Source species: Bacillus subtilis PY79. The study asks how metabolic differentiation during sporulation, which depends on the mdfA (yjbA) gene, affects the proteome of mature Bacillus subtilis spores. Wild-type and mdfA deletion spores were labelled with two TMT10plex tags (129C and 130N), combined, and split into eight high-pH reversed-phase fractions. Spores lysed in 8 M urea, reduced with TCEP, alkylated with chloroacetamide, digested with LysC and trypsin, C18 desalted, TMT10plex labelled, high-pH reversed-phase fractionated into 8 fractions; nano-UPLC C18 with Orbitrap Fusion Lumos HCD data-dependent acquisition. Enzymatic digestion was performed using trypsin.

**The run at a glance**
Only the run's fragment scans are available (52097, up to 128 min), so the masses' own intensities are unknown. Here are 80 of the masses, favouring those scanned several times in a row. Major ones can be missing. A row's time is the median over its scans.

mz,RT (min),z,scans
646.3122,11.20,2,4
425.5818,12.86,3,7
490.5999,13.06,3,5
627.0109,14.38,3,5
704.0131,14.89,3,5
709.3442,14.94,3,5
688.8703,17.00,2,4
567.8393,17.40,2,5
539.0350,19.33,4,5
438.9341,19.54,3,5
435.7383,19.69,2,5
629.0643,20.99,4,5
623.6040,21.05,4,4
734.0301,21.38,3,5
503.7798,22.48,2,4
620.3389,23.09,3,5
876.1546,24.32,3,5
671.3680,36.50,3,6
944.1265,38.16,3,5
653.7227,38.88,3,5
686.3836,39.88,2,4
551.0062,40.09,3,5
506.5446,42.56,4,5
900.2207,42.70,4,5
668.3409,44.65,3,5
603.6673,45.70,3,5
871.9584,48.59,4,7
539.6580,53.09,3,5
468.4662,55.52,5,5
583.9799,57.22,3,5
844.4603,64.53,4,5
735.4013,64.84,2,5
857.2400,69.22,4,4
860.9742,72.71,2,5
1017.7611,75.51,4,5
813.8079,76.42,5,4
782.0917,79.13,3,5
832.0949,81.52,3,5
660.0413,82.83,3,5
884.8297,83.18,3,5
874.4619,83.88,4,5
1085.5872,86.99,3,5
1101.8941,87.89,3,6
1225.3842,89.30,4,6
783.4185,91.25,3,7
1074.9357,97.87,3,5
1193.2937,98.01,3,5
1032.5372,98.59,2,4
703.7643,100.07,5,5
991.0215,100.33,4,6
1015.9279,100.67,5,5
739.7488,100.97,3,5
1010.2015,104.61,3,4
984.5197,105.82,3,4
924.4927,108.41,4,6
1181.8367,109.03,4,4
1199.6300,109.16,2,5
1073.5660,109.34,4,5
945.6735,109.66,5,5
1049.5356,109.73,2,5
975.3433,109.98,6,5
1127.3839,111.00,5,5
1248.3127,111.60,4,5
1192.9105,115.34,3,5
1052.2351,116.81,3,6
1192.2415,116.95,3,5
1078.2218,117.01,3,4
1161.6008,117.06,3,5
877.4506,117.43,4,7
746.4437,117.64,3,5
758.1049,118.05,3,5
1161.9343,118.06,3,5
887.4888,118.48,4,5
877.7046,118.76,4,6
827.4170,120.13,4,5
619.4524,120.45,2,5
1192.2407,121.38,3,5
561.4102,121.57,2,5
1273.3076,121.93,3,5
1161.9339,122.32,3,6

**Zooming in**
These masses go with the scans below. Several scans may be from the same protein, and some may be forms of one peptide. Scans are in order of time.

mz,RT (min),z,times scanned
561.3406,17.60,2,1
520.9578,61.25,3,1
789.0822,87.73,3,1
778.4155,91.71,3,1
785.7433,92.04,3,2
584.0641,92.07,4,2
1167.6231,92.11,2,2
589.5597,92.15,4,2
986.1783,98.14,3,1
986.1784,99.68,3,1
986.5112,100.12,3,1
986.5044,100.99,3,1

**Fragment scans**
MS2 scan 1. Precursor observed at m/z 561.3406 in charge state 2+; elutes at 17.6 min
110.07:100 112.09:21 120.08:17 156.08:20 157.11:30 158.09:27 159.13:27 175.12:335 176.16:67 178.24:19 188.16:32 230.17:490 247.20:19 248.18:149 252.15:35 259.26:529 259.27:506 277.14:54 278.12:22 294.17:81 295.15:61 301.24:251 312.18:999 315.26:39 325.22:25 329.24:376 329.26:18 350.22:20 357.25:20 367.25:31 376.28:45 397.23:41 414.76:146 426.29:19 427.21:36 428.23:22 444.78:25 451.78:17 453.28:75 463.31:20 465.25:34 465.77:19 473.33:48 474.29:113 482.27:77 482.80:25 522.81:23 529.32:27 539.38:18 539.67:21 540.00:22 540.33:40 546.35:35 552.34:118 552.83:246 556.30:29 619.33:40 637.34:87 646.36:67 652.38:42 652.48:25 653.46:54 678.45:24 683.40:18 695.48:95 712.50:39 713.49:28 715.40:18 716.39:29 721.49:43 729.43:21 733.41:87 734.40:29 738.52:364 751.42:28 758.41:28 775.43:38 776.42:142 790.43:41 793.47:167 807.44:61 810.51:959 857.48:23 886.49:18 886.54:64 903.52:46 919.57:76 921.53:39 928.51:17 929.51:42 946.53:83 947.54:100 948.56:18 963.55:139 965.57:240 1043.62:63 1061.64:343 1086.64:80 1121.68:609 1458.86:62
Candidates, best first:
1) [+229.1629]-VPLRDHR, probability 0.99
Protein: NAD-dependent malic enzyme 3 (malS, O34389)
Interpreted peaks:
y2: 312.18
b5: 810.51
precursor: 1121.68
cleaved tag: 230.17
b1: 329.24
y1: 175.12
a1: 301.24
precursor-NH3^2: 552.83
y6-NH3: 776.42
precursor-H2O^2: 552.34
b6^2: 474.29
H immonium: 110.07
b4: 695.48
y2-H2O: 294.17
int(PLRD): 482.27
y2-NH3: 295.15
y6^2: 397.23
int(PLRDH): 619.33
y6-H2O: 775.43
y3: 427.21
int(PLR): 367.25
y1-H2O: 157.11
y1-NH3: 158.09
b4-NH3: 678.45
R-NH3 immonium: 112.09
b2: 426.29
b6-NH3^2: 465.77
b3: 539.38

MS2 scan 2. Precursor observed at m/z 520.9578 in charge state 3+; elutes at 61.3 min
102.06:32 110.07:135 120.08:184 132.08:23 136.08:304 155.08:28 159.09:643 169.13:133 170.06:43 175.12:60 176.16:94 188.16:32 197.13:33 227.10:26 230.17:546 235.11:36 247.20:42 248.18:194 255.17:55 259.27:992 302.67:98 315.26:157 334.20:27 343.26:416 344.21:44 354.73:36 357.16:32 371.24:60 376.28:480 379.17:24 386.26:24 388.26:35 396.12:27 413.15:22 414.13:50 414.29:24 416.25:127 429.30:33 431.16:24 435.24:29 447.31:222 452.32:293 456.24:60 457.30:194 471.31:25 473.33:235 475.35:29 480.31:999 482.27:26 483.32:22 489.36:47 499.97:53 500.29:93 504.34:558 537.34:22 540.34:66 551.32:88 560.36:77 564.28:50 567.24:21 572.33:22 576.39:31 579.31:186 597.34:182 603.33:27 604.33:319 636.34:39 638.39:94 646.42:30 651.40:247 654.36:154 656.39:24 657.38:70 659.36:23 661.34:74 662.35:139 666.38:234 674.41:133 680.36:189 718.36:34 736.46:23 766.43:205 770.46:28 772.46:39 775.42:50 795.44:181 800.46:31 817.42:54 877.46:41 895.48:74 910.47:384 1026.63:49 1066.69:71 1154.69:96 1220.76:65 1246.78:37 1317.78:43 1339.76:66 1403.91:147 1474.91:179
Candidates, best first:
1) [+229.1629]-LHWEDFGAK[+229.1629], probability 0.99
Protein: NAD-dependent malic enzyme 3 (malS, O34389)
Interpreted peaks:
b2: 480.31
W immonium: 159.09
y3: 504.34
cleaved tag: 230.17
y1: 376.28
b1: 343.26
b5: 910.47
a2: 452.32
y4: 651.40
y2: 447.31
y5: 766.43
F immonium: 120.08
b4: 795.44
a1: 315.26
H immonium: 110.07
y6: 895.48
y6-H2O: 877.46
y2-H2O: 429.30
E immonium: 102.06
int(WED): 431.16
int(WED-H2O): 413.15

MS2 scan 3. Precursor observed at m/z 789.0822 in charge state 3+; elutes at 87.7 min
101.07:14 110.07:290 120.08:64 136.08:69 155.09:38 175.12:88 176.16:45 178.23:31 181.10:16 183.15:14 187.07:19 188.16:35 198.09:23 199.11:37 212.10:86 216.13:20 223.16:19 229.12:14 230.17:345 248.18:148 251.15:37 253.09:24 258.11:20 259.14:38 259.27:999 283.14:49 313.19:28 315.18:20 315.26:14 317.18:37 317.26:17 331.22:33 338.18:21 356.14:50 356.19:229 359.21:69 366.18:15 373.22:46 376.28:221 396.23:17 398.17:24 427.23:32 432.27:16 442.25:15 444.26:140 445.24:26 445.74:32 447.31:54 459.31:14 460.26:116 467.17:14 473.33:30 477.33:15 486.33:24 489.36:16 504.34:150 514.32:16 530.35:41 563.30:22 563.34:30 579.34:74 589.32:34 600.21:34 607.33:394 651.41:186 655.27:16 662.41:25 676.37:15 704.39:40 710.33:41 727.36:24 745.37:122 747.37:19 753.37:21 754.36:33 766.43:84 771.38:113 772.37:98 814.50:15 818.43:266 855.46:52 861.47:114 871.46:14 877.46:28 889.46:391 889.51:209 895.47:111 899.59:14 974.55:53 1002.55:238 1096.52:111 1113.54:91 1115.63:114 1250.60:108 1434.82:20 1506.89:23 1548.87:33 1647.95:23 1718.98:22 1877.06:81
Relative to scan 2, this peptide measures about 804.37 Da heavier. Shared peaks include scan 2's y1, y2, y3, y4, y5 and y6.
Candidates, best first:
1) [+229.1629]-ETFPNALLHW[+31.9898]EDFGAK[+229.1629], probability 0.90
Protein: NAD-dependent malic enzyme 3 (malS, O34389)
Interpreted peaks:
b3: 607.33
b6: 889.46
cleaved tag: 230.17
H immonium: 110.07
b5: 818.43
b7: 1002.55
y1: 376.28
y4: 651.41
y3: 504.34
b2: 460.26
a6: 861.47
b8: 1115.63
y6: 895.47
y7-NH3: 1096.52
y8: 1250.60
y7: 1113.54
int(PN): 212.10
y5: 766.43
a3: 579.34
b1: 359.21
F immonium: 120.08
y2: 447.31
a7: 974.55
int(HW[+31.9898]): 356.14
int(PNA): 283.14
b4: 704.39
int(LH): 251.15
int(HW[+31.9898]ED): 600.21
b3-H2O: 589.32
a1: 331.22
y6-H2O: 877.46
y3-H2O: 486.33
int(LH-CO): 223.16
int(PNAL): 396.23
a2: 432.27
b2-H2O: 442.25
b6-H2O: 871.46

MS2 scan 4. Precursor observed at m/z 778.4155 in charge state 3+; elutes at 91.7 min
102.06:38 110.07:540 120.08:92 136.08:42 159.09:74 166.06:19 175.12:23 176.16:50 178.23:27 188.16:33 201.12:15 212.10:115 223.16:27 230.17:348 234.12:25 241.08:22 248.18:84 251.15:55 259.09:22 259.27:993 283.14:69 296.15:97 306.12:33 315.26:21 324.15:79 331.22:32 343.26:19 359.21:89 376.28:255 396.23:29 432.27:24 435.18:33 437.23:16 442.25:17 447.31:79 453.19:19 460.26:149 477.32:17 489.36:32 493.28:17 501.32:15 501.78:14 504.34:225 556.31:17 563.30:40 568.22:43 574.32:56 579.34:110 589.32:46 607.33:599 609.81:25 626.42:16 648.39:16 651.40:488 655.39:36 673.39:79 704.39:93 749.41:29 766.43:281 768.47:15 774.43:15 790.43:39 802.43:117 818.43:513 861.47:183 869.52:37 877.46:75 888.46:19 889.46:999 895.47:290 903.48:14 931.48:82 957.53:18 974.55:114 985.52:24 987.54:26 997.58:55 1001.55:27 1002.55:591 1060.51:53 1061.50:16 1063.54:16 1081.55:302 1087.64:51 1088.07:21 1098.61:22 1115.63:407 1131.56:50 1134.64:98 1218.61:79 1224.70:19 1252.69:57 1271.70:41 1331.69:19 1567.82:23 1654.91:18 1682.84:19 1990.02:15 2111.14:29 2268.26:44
Against scan 3, this peptide measures about 32.00 Da lighter. The peaks in common include scan 3's b7, b8, y1, y2, y3, y4, y5 and y6. Moved by the same mass: scan 3's y7 to 1081.55, y8 to 1218.61.
Candidates, best first:
1) [+229.1629]-ETFPNALLHWEDFGAK[+229.1629], probability 0.99
Protein: NAD-dependent malic enzyme 3 (malS, O34389)
Interpreted peaks:
b6: 889.46
b3: 607.33
b7: 1002.55
H immonium: 110.07
b5: 818.43
y4: 651.40
b8: 1115.63
cleaved tag: 230.17
y7: 1081.55
y6: 895.47
y5: 766.43
y1: 376.28
y3: 504.34
a6: 861.47
b2: 460.26
int(PN): 212.10
a7: 974.55
a3: 579.34
int(HW-CO): 296.15
b4: 704.39
F immonium: 120.08
b1: 359.21
y8: 1218.61
int(HW): 324.15
y2: 447.31
y6-H2O: 877.46
W immonium: 159.09
int(PNA): 283.14
b9: 1252.69
int(LH): 251.15
a8: 1087.64
b3-H2O: 589.32
int(HWED): 568.22
a5: 790.43
E immonium: 102.06
int(HWE-H2O): 435.18
a1: 331.22
y5-NH3: 749.41
int(PNAL): 396.23
int(LH-CO): 223.16
y8^2: 609.81
b7-NH3: 985.52
a2: 432.27
b11: 1567.82
b8-NH3: 1098.61
y9: 1331.69
int(HWE): 453.19
a9: 1224.70
b12: 1682.84
b2-H2O: 442.25
y7-H2O: 1063.54
int(LHW): 437.23

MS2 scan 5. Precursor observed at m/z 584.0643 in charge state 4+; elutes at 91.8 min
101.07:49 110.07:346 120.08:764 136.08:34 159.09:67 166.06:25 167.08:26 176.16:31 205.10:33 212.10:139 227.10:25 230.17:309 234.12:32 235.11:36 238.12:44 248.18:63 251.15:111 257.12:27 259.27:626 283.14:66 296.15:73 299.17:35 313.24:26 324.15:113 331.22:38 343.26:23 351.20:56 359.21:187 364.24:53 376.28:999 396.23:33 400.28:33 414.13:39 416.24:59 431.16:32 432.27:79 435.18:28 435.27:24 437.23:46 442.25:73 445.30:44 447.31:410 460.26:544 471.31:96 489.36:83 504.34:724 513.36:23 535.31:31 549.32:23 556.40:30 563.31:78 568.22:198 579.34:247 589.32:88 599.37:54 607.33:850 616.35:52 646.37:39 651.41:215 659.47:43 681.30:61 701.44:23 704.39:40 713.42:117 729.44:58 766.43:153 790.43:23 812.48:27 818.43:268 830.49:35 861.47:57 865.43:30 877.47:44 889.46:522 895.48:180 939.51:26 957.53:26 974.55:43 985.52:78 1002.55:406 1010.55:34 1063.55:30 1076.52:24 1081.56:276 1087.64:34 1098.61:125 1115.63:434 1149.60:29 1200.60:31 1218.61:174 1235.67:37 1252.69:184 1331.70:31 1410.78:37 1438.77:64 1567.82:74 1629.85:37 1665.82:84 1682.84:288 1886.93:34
The same neutral mass as scan 4, at another charge and at about the same time. Recurring here: that scan's y2, y3, y4, y5, y6, y7, y8 and y9.
Candidates, best first:
1) [+229.1629]-ETFPNALLHWEDFGAK[+229.1629], probability 0.99
Protein: NAD-dependent malic enzyme 3 (malS, O34389)
Interpreted peaks:
y1: 376.28
b3: 607.33
F immonium: 120.08
y3: 504.34
b2: 460.26
b6: 889.46
b8: 1115.63
y2: 447.31
b7: 1002.55
H immonium: 110.07
cleaved tag: 230.17
b12: 1682.84
y7: 1081.56
b5: 818.43
a3: 579.34
y4: 651.41
int(HWED): 568.22
b1: 359.21
b9: 1252.69
y6: 895.48
y8: 1218.61
y5: 766.43
int(PN): 212.10
b8-NH3: 1098.61
int(HW): 324.15
int(LH): 251.15
b3-H2O: 589.32
b12-NH3: 1665.82
a2: 432.27
b7-NH3: 985.52
b11: 1567.82
int(HW-CO): 296.15
b2-H2O: 442.25
W immonium: 159.09
int(PNA): 283.14
b10: 1438.77
a6: 861.47
int(LLH): 364.24
int(LHW): 437.23
y6-H2O: 877.47
a7: 974.55
b4: 704.39
int(PNALLH): 646.37
a1: 331.22
b9-NH3: 1235.67
a10: 1410.78
y12: 1629.85
int(NAL): 299.17
b14: 1886.93
a8: 1087.64
int(FG): 205.10
int(PNAL): 396.23
int(WED): 431.16
y8-H2O: 1200.60
y9: 1331.70
y7-H2O: 1063.55
int(ALLH): 435.27
a5: 790.43

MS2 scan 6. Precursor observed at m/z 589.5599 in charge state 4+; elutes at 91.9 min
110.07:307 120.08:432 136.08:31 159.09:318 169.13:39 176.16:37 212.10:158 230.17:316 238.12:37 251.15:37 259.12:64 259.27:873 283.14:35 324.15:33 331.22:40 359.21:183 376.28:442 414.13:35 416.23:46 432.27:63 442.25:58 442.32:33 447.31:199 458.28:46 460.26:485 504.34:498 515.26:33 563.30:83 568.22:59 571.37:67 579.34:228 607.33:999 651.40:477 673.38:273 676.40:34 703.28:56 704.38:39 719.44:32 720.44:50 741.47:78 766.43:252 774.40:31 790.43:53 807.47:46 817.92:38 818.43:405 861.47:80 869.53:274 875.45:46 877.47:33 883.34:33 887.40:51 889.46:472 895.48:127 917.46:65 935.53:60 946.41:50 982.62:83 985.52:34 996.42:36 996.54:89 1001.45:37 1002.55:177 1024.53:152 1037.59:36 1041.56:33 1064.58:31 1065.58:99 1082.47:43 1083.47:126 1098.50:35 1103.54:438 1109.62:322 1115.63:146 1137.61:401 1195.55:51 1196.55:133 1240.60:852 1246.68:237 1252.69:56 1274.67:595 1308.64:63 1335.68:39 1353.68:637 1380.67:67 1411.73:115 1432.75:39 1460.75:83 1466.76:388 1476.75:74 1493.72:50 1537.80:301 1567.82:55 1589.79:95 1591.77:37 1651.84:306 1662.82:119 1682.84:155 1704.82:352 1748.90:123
Candidates, best first: unknown

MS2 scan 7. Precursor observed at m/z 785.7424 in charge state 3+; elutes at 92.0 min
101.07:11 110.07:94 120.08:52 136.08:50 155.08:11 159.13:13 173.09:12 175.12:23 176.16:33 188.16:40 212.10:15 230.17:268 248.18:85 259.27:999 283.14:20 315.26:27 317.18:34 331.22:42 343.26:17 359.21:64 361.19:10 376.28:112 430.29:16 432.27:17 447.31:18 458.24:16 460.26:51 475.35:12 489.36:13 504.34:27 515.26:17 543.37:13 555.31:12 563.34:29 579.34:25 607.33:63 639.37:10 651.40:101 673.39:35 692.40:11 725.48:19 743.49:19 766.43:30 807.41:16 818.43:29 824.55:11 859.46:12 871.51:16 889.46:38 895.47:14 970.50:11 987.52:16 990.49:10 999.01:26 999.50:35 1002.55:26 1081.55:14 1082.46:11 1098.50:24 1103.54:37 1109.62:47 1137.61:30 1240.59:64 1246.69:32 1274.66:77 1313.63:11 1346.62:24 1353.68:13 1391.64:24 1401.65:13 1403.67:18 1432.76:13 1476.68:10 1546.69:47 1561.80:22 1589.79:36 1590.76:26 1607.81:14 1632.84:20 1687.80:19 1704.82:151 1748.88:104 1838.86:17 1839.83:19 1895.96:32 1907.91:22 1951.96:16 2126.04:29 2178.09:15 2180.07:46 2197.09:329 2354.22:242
Candidates, best first: unidentified

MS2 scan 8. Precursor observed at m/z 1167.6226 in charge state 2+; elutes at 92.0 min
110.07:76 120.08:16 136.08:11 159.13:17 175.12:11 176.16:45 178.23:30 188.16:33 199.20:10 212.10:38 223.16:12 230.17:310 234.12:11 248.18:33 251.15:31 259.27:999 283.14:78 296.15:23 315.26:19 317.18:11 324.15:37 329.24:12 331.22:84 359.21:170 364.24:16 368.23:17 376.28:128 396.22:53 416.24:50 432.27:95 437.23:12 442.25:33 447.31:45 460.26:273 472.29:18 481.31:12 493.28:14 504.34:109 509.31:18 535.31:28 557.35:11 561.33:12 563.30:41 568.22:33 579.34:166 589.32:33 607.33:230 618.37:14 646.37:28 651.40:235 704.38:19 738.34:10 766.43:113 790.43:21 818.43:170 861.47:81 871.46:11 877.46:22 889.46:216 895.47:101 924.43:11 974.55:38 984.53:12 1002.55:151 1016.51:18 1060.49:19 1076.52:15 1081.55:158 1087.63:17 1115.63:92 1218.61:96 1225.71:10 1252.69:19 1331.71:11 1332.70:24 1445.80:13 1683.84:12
Candidates, best first:
1) [+229.1629]-ETFPNALLHWEDFGAK[+229.1629] with an M+1 precursor, probability 0.99
Protein: NAD-dependent malic enzyme 3 (malS, O34389)
Interpreted peaks:
cleaved tag: 230.17
b2: 460.26
y4: 651.40
b3: 607.33
b6: 889.46
b1: 359.21
b5: 818.43
a3: 579.34
y7: 1081.55
b7: 1002.55
y1: 376.28
y5: 766.43
y3: 504.34
y6: 895.47
y8: 1218.61
a2: 432.27
b8: 1115.63
a1: 331.22
a6: 861.47
int(PNA): 283.14
H immonium: 110.07
int(PNAL): 396.22
y2: 447.31
int(PN): 212.10
a7: 974.55
int(HW): 324.15
b2-H2O: 442.25
int(HWED): 568.22
b3-H2O: 589.32
int(LH): 251.15
int(PNALLH): 646.37
y9 isotope: 1332.70
int(HW-CO): 296.15
y6-H2O: 877.46
a5: 790.43
b9: 1252.69
b4: 704.38
int(PNALL): 509.31
a8: 1087.63
int(LLH): 364.24
F immonium: 120.08
int(LHW): 437.23
b7-H2O: 984.53
int(LH-CO): 223.16
y9: 1331.71
b6-H2O: 871.46

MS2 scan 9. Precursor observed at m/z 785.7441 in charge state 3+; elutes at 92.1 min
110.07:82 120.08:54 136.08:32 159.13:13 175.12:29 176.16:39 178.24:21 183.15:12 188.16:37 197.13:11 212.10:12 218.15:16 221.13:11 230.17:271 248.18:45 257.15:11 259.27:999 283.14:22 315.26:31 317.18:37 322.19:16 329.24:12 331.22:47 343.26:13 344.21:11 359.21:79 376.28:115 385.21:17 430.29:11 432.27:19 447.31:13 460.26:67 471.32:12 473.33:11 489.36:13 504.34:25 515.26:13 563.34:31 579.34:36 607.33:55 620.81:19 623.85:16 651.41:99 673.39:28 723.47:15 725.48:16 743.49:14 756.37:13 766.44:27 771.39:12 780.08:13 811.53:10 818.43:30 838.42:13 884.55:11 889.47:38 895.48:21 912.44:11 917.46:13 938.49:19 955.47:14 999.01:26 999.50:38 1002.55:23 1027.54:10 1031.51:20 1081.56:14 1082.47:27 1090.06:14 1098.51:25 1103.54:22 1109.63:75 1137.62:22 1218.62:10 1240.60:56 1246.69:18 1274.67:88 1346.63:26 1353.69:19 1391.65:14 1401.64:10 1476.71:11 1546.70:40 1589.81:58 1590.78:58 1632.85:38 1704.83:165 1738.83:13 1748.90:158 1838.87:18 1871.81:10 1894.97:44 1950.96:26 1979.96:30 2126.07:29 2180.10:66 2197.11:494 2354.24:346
Relative to scan 5, the neutral mass is about 21.98 Da heavier. Recurring here: scan 5's b5, b6, b7, y1, y2, y3, y4 and y5. Moved by the same mass: scan 5's b11 to 1589.81, b12 to 1704.83, y6 to 917.46, y7 to 1103.54, y8 to 1240.60.
Candidates, best first:
1) [+229.1629]-ETFPNALLHWEDFGAK[+229.1629] plus a sodium ion in place of a proton (+21.982 Da), site not determined, probability 0.90
Protein: NAD-dependent malic enzyme 3 (malS, O34389)
Interpreted peaks:
cleaved tag: 230.17
b12: 1704.83
y13: 1748.90
y1: 376.28
y4: 651.41
H immonium: 110.07
b1: 359.21
b2: 460.26
b11: 1589.81
y8: 1240.60
b3: 607.33
F immonium: 120.08
a1: 331.22
b6: 889.47
a3: 579.34
b5: 818.43
b15: 1979.96
y5: 766.44
y15^2: 999.01
y3: 504.34
b7: 1002.55
y7: 1103.54
int(PNA): 283.14
y8^2: 620.81
a2: 432.27
y9: 1353.69
precursor-NH3^3: 780.08
y6: 917.46
y2: 447.31
y2-NH3: 430.29

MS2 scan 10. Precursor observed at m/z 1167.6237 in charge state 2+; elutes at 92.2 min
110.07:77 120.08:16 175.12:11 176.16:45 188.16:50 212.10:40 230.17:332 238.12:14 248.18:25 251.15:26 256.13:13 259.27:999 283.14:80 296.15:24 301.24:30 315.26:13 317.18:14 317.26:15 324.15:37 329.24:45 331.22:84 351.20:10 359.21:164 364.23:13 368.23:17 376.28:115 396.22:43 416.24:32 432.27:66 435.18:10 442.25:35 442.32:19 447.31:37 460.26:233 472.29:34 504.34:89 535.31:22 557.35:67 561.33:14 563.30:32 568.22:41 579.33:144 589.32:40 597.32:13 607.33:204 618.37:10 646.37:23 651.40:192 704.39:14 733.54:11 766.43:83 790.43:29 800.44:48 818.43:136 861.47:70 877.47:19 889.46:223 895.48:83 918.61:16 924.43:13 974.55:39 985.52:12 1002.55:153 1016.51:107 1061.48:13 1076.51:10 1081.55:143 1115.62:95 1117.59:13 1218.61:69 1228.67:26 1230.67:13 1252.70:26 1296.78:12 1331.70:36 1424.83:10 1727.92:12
Candidates, best first:
1) [+229.1629]-ETFPNALLHWEDFGAK[+229.1629] with an M+1 precursor, probability 0.99
Protein: NAD-dependent malic enzyme 3 (malS, O34389)
Interpreted peaks:
cleaved tag: 230.17
b2: 460.26
b6: 889.46
b3: 607.33
y4: 651.40
b1: 359.21
b7: 1002.55
a3: 579.33
y7: 1081.55
b5: 818.43
y1: 376.28
b8: 1115.62
y3: 504.34
a1: 331.22
y6: 895.48
y5: 766.43
int(PNA): 283.14
H immonium: 110.07
a6: 861.47
y8: 1218.61
a2: 432.27
int(PNAL): 396.22
int(HWED): 568.22
b3-H2O: 589.32
int(PN): 212.10
a7: 974.55
int(HW): 324.15
y2: 447.31
y9: 1331.70
b2-H2O: 442.25
a5: 790.43
int(LH): 251.15
b9: 1252.70
int(HW-CO): 296.15
int(PNALLH): 646.37
y6-H2O: 877.47
F immonium: 120.08
b4: 704.39
int(LLH): 364.23
b7-NH3: 985.52

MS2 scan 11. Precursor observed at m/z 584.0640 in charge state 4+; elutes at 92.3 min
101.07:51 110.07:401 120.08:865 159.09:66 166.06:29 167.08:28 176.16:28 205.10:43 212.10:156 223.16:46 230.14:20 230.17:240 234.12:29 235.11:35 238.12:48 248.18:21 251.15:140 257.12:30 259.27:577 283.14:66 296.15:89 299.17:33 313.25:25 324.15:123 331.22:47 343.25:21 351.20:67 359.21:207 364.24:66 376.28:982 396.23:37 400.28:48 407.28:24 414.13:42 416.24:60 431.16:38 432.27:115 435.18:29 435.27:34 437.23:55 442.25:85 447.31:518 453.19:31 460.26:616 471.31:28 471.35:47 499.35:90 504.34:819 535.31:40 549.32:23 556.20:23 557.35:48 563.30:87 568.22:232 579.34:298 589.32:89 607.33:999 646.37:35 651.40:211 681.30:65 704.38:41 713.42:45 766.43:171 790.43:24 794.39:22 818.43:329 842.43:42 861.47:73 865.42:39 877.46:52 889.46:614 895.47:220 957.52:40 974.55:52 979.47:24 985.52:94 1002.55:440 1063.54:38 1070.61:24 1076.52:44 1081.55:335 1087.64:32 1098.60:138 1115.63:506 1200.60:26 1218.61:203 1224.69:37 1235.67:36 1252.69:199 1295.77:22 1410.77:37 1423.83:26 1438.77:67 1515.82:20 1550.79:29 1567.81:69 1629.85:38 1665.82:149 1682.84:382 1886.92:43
The same precursor as scan 5. Shared peaks include that scan's y2, y3, y4, y5, y6, y7, y8 and y12.
Candidates, best first:
1) [+229.1629]-ETFPNALLHWEDFGAK[+229.1629], probability 0.99
Protein: NAD-dependent malic enzyme 3 (malS, O34389)
Interpreted peaks:
b3: 607.33
y1: 376.28
F immonium: 120.08
y3: 504.34
b2: 460.26
b6: 889.46
y2: 447.31
b8: 1115.63
b7: 1002.55
H immonium: 110.07
b12: 1682.84
y7: 1081.55
b5: 818.43
a3: 579.34
cleaved tag: 230.17
int(HWED): 568.22
y6: 895.47
y4: 651.40
b1: 359.21
y8: 1218.61
b9: 1252.69
y5: 766.43
int(PN): 212.10
b12-NH3: 1665.82
int(LH): 251.15
b8-NH3: 1098.60
int(HW): 324.15
a2: 432.27
b7-NH3: 985.52
b3-H2O: 589.32
int(HW-CO): 296.15
b2-H2O: 442.25
a6: 861.47
b11: 1567.81
b10: 1438.77
int(LLH): 364.24
int(PNA): 283.14
W immonium: 159.09
int(LHW): 437.23
a7: 974.55
y6-H2O: 877.46
a1: 331.22
int(LH-CO): 223.16
b14: 1886.92
int(FG): 205.10
b4: 704.38
y7-H2O: 1063.54
int(WED): 431.16
y12: 1629.85
a9: 1224.69
int(PNAL): 396.23
a10: 1410.77
b9-NH3: 1235.67
int(PNALLH): 646.37
int(ALLH): 435.27
int(NAL): 299.17
a8: 1087.64
int(HWE): 453.19
b11-NH3: 1550.79
int(HWE-H2O): 435.18
y8-H2O: 1200.60
a5: 790.43
y11: 1515.82

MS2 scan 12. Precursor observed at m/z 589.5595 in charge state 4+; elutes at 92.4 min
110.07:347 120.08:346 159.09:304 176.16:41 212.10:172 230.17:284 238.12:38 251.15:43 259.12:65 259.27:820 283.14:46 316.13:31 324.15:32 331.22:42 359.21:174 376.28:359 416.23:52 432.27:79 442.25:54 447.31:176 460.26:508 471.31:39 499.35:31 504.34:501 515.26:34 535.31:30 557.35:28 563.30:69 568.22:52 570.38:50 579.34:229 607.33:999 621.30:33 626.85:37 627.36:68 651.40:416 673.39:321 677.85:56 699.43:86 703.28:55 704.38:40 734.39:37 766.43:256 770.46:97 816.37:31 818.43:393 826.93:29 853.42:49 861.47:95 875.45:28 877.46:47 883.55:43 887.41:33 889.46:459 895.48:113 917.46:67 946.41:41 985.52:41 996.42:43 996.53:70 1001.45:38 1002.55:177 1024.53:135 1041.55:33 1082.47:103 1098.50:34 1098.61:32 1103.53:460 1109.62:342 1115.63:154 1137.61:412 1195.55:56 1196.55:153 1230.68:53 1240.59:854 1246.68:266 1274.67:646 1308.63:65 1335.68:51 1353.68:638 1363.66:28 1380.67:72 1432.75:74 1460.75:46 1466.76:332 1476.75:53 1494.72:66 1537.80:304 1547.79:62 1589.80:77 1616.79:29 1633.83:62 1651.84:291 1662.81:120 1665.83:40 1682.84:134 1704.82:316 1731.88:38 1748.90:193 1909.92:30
The same neutral mass and time as scan 9, whose y3, y4, y5, y6, y7, y8, y9 and y13 recur. So this is probably the same peptide, though this scan can't settle it alone.
Candidates, best first: unassigned

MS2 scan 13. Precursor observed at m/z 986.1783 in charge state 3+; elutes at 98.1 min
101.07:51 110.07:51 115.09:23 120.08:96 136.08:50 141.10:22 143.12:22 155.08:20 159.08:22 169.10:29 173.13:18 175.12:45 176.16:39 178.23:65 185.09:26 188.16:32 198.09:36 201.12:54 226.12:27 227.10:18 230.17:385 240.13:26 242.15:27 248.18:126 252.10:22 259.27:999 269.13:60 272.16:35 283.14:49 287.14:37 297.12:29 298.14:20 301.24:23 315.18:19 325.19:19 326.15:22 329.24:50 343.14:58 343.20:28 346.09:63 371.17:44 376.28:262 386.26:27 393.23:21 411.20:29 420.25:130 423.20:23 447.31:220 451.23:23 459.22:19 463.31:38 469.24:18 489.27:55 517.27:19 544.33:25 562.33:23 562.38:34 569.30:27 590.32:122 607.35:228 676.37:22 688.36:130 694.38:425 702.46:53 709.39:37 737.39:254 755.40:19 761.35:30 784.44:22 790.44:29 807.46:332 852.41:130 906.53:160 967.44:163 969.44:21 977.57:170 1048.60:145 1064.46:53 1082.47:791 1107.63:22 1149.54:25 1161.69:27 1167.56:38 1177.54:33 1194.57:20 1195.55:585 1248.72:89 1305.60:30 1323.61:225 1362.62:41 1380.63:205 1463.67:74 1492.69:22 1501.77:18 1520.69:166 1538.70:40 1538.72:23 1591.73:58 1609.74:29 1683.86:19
Candidates, best first:
1) [+229.1629]-VC[+57.0215]TFN[+0.9840]DDIQGTGAVSLAAVLSC[+57.0215]AK[+229.1629], probability 0.99
Protein: NAD-dependent malic enzyme 3 (malS, O34389)
Interpreted peaks:
b7: 1082.47
b8: 1195.55
y4: 694.38
cleaved tag: 230.17
y5: 807.46
y1: 376.28
b4: 737.39
y3: 607.35
b9: 1323.61
y2: 447.31
b10: 1380.63
y7: 977.57
b12-H2O: 1520.69
b6: 967.44
y6: 906.53
y8: 1048.60
b5: 852.41
b3: 590.32
F immonium: 120.08
y10: 1248.72
b11-H2O: 1463.67
int(N[+0.9840]DD): 346.09
int(QGT-H2O): 269.13
b13-H2O: 1591.73
b2: 489.27
int(SL): 201.12
b7-H2O: 1064.46
Q immonium: 101.07
b1: 329.24
b10-H2O: 1362.62
b12: 1538.70
a8: 1167.56
int(QGT): 287.14
a4: 709.39
int(SLA): 272.16
b8-H2O: 1177.54
b9-H2O: 1305.60
y5-NH3: 790.44
b13: 1609.74
int(SLAA): 343.20
int(IQ): 242.15
y9: 1161.69
a1: 301.24
a3: 562.33
int(GT): 159.08
y4-H2O: 676.37
int(SL-CO): 173.13

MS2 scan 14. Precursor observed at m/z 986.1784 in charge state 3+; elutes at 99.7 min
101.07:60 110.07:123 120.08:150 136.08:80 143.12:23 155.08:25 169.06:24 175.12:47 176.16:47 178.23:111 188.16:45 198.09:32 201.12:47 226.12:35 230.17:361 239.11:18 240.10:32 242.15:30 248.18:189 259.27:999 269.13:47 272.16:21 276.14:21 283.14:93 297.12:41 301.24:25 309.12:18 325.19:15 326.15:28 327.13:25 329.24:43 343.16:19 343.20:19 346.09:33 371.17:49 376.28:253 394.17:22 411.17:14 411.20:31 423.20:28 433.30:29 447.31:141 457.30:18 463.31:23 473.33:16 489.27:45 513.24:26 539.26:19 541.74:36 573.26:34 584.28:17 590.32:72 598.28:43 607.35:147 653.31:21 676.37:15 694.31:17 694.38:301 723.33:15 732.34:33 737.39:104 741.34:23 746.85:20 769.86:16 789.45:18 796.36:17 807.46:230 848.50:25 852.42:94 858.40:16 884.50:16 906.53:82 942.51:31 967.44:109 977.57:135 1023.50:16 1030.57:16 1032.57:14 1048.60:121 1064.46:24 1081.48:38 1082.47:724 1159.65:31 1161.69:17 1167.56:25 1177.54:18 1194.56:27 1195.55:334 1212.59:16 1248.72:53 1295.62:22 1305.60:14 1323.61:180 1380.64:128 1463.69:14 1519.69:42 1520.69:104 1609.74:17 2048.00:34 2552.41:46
The same precursor as scan 13, but 2 min later. The peaks in common include that scan's y3, y4, y5, y6, y7, y8, y9 and y10.
Candidates, best first:
1) [+229.1629]-VC[+57.0215]TFN[+0.9840]DDIQGTGAVSLAAVLSC[+57.0215]AK[+229.1629], probability 0.99
Protein: NAD-dependent malic enzyme 3 (malS, O34389)
Interpreted peaks:
b7: 1082.47
cleaved tag: 230.17
b8: 1195.55
y4: 694.38
y1: 376.28
y5: 807.46
b9: 1323.61
F immonium: 120.08
y3: 607.35
y2: 447.31
y7: 977.57
b10: 1380.64
y8: 1048.60
b6: 967.44
b12-H2O: 1520.69
b4: 737.39
b5: 852.42
y6: 906.53
b3: 590.32
Q immonium: 101.07
y10: 1248.72
int(SL): 201.12
b2: 489.27
b1: 329.24
int(N[+0.9840]DD): 346.09
int(IQ): 242.15
a8: 1167.56
a1: 301.24
b7-H2O: 1064.46
a9: 1295.62
int(SLA): 272.16
int(SLAA): 343.20
y5-H2O: 789.45
b8-H2O: 1177.54
b13: 1609.74
y9: 1161.69
y4-H2O: 676.37
b9-H2O: 1305.60

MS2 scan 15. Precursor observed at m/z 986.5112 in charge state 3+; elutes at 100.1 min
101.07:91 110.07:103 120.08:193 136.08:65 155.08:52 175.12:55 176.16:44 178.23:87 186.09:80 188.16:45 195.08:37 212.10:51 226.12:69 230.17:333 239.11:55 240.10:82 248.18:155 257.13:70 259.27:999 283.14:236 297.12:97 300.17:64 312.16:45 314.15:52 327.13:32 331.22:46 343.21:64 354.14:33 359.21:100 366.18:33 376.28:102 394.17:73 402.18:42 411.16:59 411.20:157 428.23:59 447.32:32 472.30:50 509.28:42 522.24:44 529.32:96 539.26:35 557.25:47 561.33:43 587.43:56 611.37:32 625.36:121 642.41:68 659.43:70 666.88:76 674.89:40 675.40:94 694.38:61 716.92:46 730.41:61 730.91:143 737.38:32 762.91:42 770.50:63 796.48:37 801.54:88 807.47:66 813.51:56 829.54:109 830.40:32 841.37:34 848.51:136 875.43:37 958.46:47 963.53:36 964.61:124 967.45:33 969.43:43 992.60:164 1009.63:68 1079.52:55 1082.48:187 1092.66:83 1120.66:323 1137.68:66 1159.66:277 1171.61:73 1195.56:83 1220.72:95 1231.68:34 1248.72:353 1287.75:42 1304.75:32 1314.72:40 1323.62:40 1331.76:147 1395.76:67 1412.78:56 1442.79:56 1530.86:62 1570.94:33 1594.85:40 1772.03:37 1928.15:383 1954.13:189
Candidates, best first:
1) [+229.1629]-VC[+57.0215]TFN[+0.9840]DDIQGTGAVSLAAVLSC[+57.0215]AK[+229.1629] with an M+1 precursor, probability 0.45
Protein: NAD-dependent malic enzyme 3 (malS, O34389), if the peptide is right
Interpreted peaks:
y10: 1248.72
cleaved tag: 230.17
F immonium: 120.08
b7: 1082.48
y1: 376.28
Q immonium: 101.07
b8: 1195.56
y5: 807.47
y4: 694.38
b9: 1323.62
y10-NH3: 1231.68
b6: 967.45
y2: 447.32
b4: 737.38

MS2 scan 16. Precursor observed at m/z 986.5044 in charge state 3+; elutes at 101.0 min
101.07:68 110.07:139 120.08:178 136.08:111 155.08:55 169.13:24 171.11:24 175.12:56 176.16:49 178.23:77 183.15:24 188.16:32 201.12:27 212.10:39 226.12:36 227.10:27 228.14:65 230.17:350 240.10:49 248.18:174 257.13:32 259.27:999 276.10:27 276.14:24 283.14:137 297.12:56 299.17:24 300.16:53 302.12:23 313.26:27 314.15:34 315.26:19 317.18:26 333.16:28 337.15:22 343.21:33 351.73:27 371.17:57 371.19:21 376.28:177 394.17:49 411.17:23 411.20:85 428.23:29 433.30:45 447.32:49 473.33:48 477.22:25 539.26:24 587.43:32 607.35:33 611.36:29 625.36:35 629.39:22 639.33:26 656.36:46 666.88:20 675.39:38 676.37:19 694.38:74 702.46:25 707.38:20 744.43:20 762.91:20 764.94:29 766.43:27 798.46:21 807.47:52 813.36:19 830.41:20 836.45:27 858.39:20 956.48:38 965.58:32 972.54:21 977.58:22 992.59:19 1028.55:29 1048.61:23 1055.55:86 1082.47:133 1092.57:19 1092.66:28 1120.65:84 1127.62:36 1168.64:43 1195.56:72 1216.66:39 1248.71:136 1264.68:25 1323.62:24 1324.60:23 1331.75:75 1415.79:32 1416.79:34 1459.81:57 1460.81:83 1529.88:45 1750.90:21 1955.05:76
Relative to scan 14, the neutral mass is about 0.98 Da heavier. Shared peaks include that scan's b8, y1, y2, y3, y4, y5, y7 and y8. Shifted by that mass: scan 14's b9 to 1324.60.
Candidates, best first:
1) [+229.1629]-VC[+57.0215]TFN[+0.9840]DDIQ[+0.9840]GTGAVSLAAVLSC[+57.0215]AK[+229.1629], probability 0.65
2) [+229.1629]-VC[+57.0215]TFN[+0.9840]DDIQGTGAVSLAAVLSC[+57.0215]AK[+229.1629] with an M+1 precursor, probability 0.20
Protein: NAD-dependent malic enzyme 3 (malS, O34389), if the peptide is right
Interpreted peaks (best match):
cleaved tag: 230.17
F immonium: 120.08
y1: 376.28
b7: 1082.47
y4: 694.38
b8: 1195.56
y5: 807.47
y2: 447.32
y3: 607.35
y8: 1048.61
b9: 1324.60
y7: 977.58
y4-H2O: 676.37

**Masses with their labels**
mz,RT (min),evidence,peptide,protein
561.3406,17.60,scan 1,[+229.1629]-VPLRDHR,malS
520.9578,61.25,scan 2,[+229.1629]-LHWEDFGAK[+229.1629],malS
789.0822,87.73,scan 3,[+229.1629]-ETFPNALLHW[+31.9898]EDFGAK[+229.1629],malS
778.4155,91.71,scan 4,[+229.1629]-ETFPNALLHWEDFGAK[+229.1629],malS
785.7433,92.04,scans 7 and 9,[+229.1629]-ETFPNALLHWEDFGAK[+229.1629] with a sodium ion in place of a proton (+21.982 Da); the site is not settled,malS
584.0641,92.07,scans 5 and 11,[+229.1629]-ETFPNALLHWEDFGAK[+229.1629],malS
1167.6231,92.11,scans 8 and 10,[+229.1629]-ETFPNALLHWEDFGAK[+229.1629] with an M+1 precursor,malS
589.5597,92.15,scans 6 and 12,unknown,-
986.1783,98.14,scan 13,[+229.1629]-VC[+57.0215]TFN[+0.9840]DDIQGTGAVSLAAVLSC[+57.0215]AK[+229.1629],malS
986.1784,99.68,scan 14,[+229.1629]-VC[+57.0215]TFN[+0.9840]DDIQGTGAVSLAAVLSC[+57.0215]AK[+229.1629],malS
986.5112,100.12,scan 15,[+229.1629]-VC[+57.0215]TFN[+0.9840]DDIQGTGAVSLAAVLSC[+57.0215]AK[+229.1629] with an M+1 precursor (only a guess),"malS, if the peptide is right"
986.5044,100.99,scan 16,[+229.1629]-VC[+57.0215]TFN[+0.9840]DDIQ[+0.9840]GTGAVSLAAVLSC[+57.0215]AK[+229.1629] (uncertain),"malS, if the peptide is right"

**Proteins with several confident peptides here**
- Scans 1, 2, 3, 4, 5, 8, 9, 10, 11, 13 and 14: 4 peptides of NAD-dependent malic enzyme 3 (malS, O34389). These scans cover residues 239-254, 267-290 and 294-300 of its 566 residues. Scans 15 and 16 may belong here too.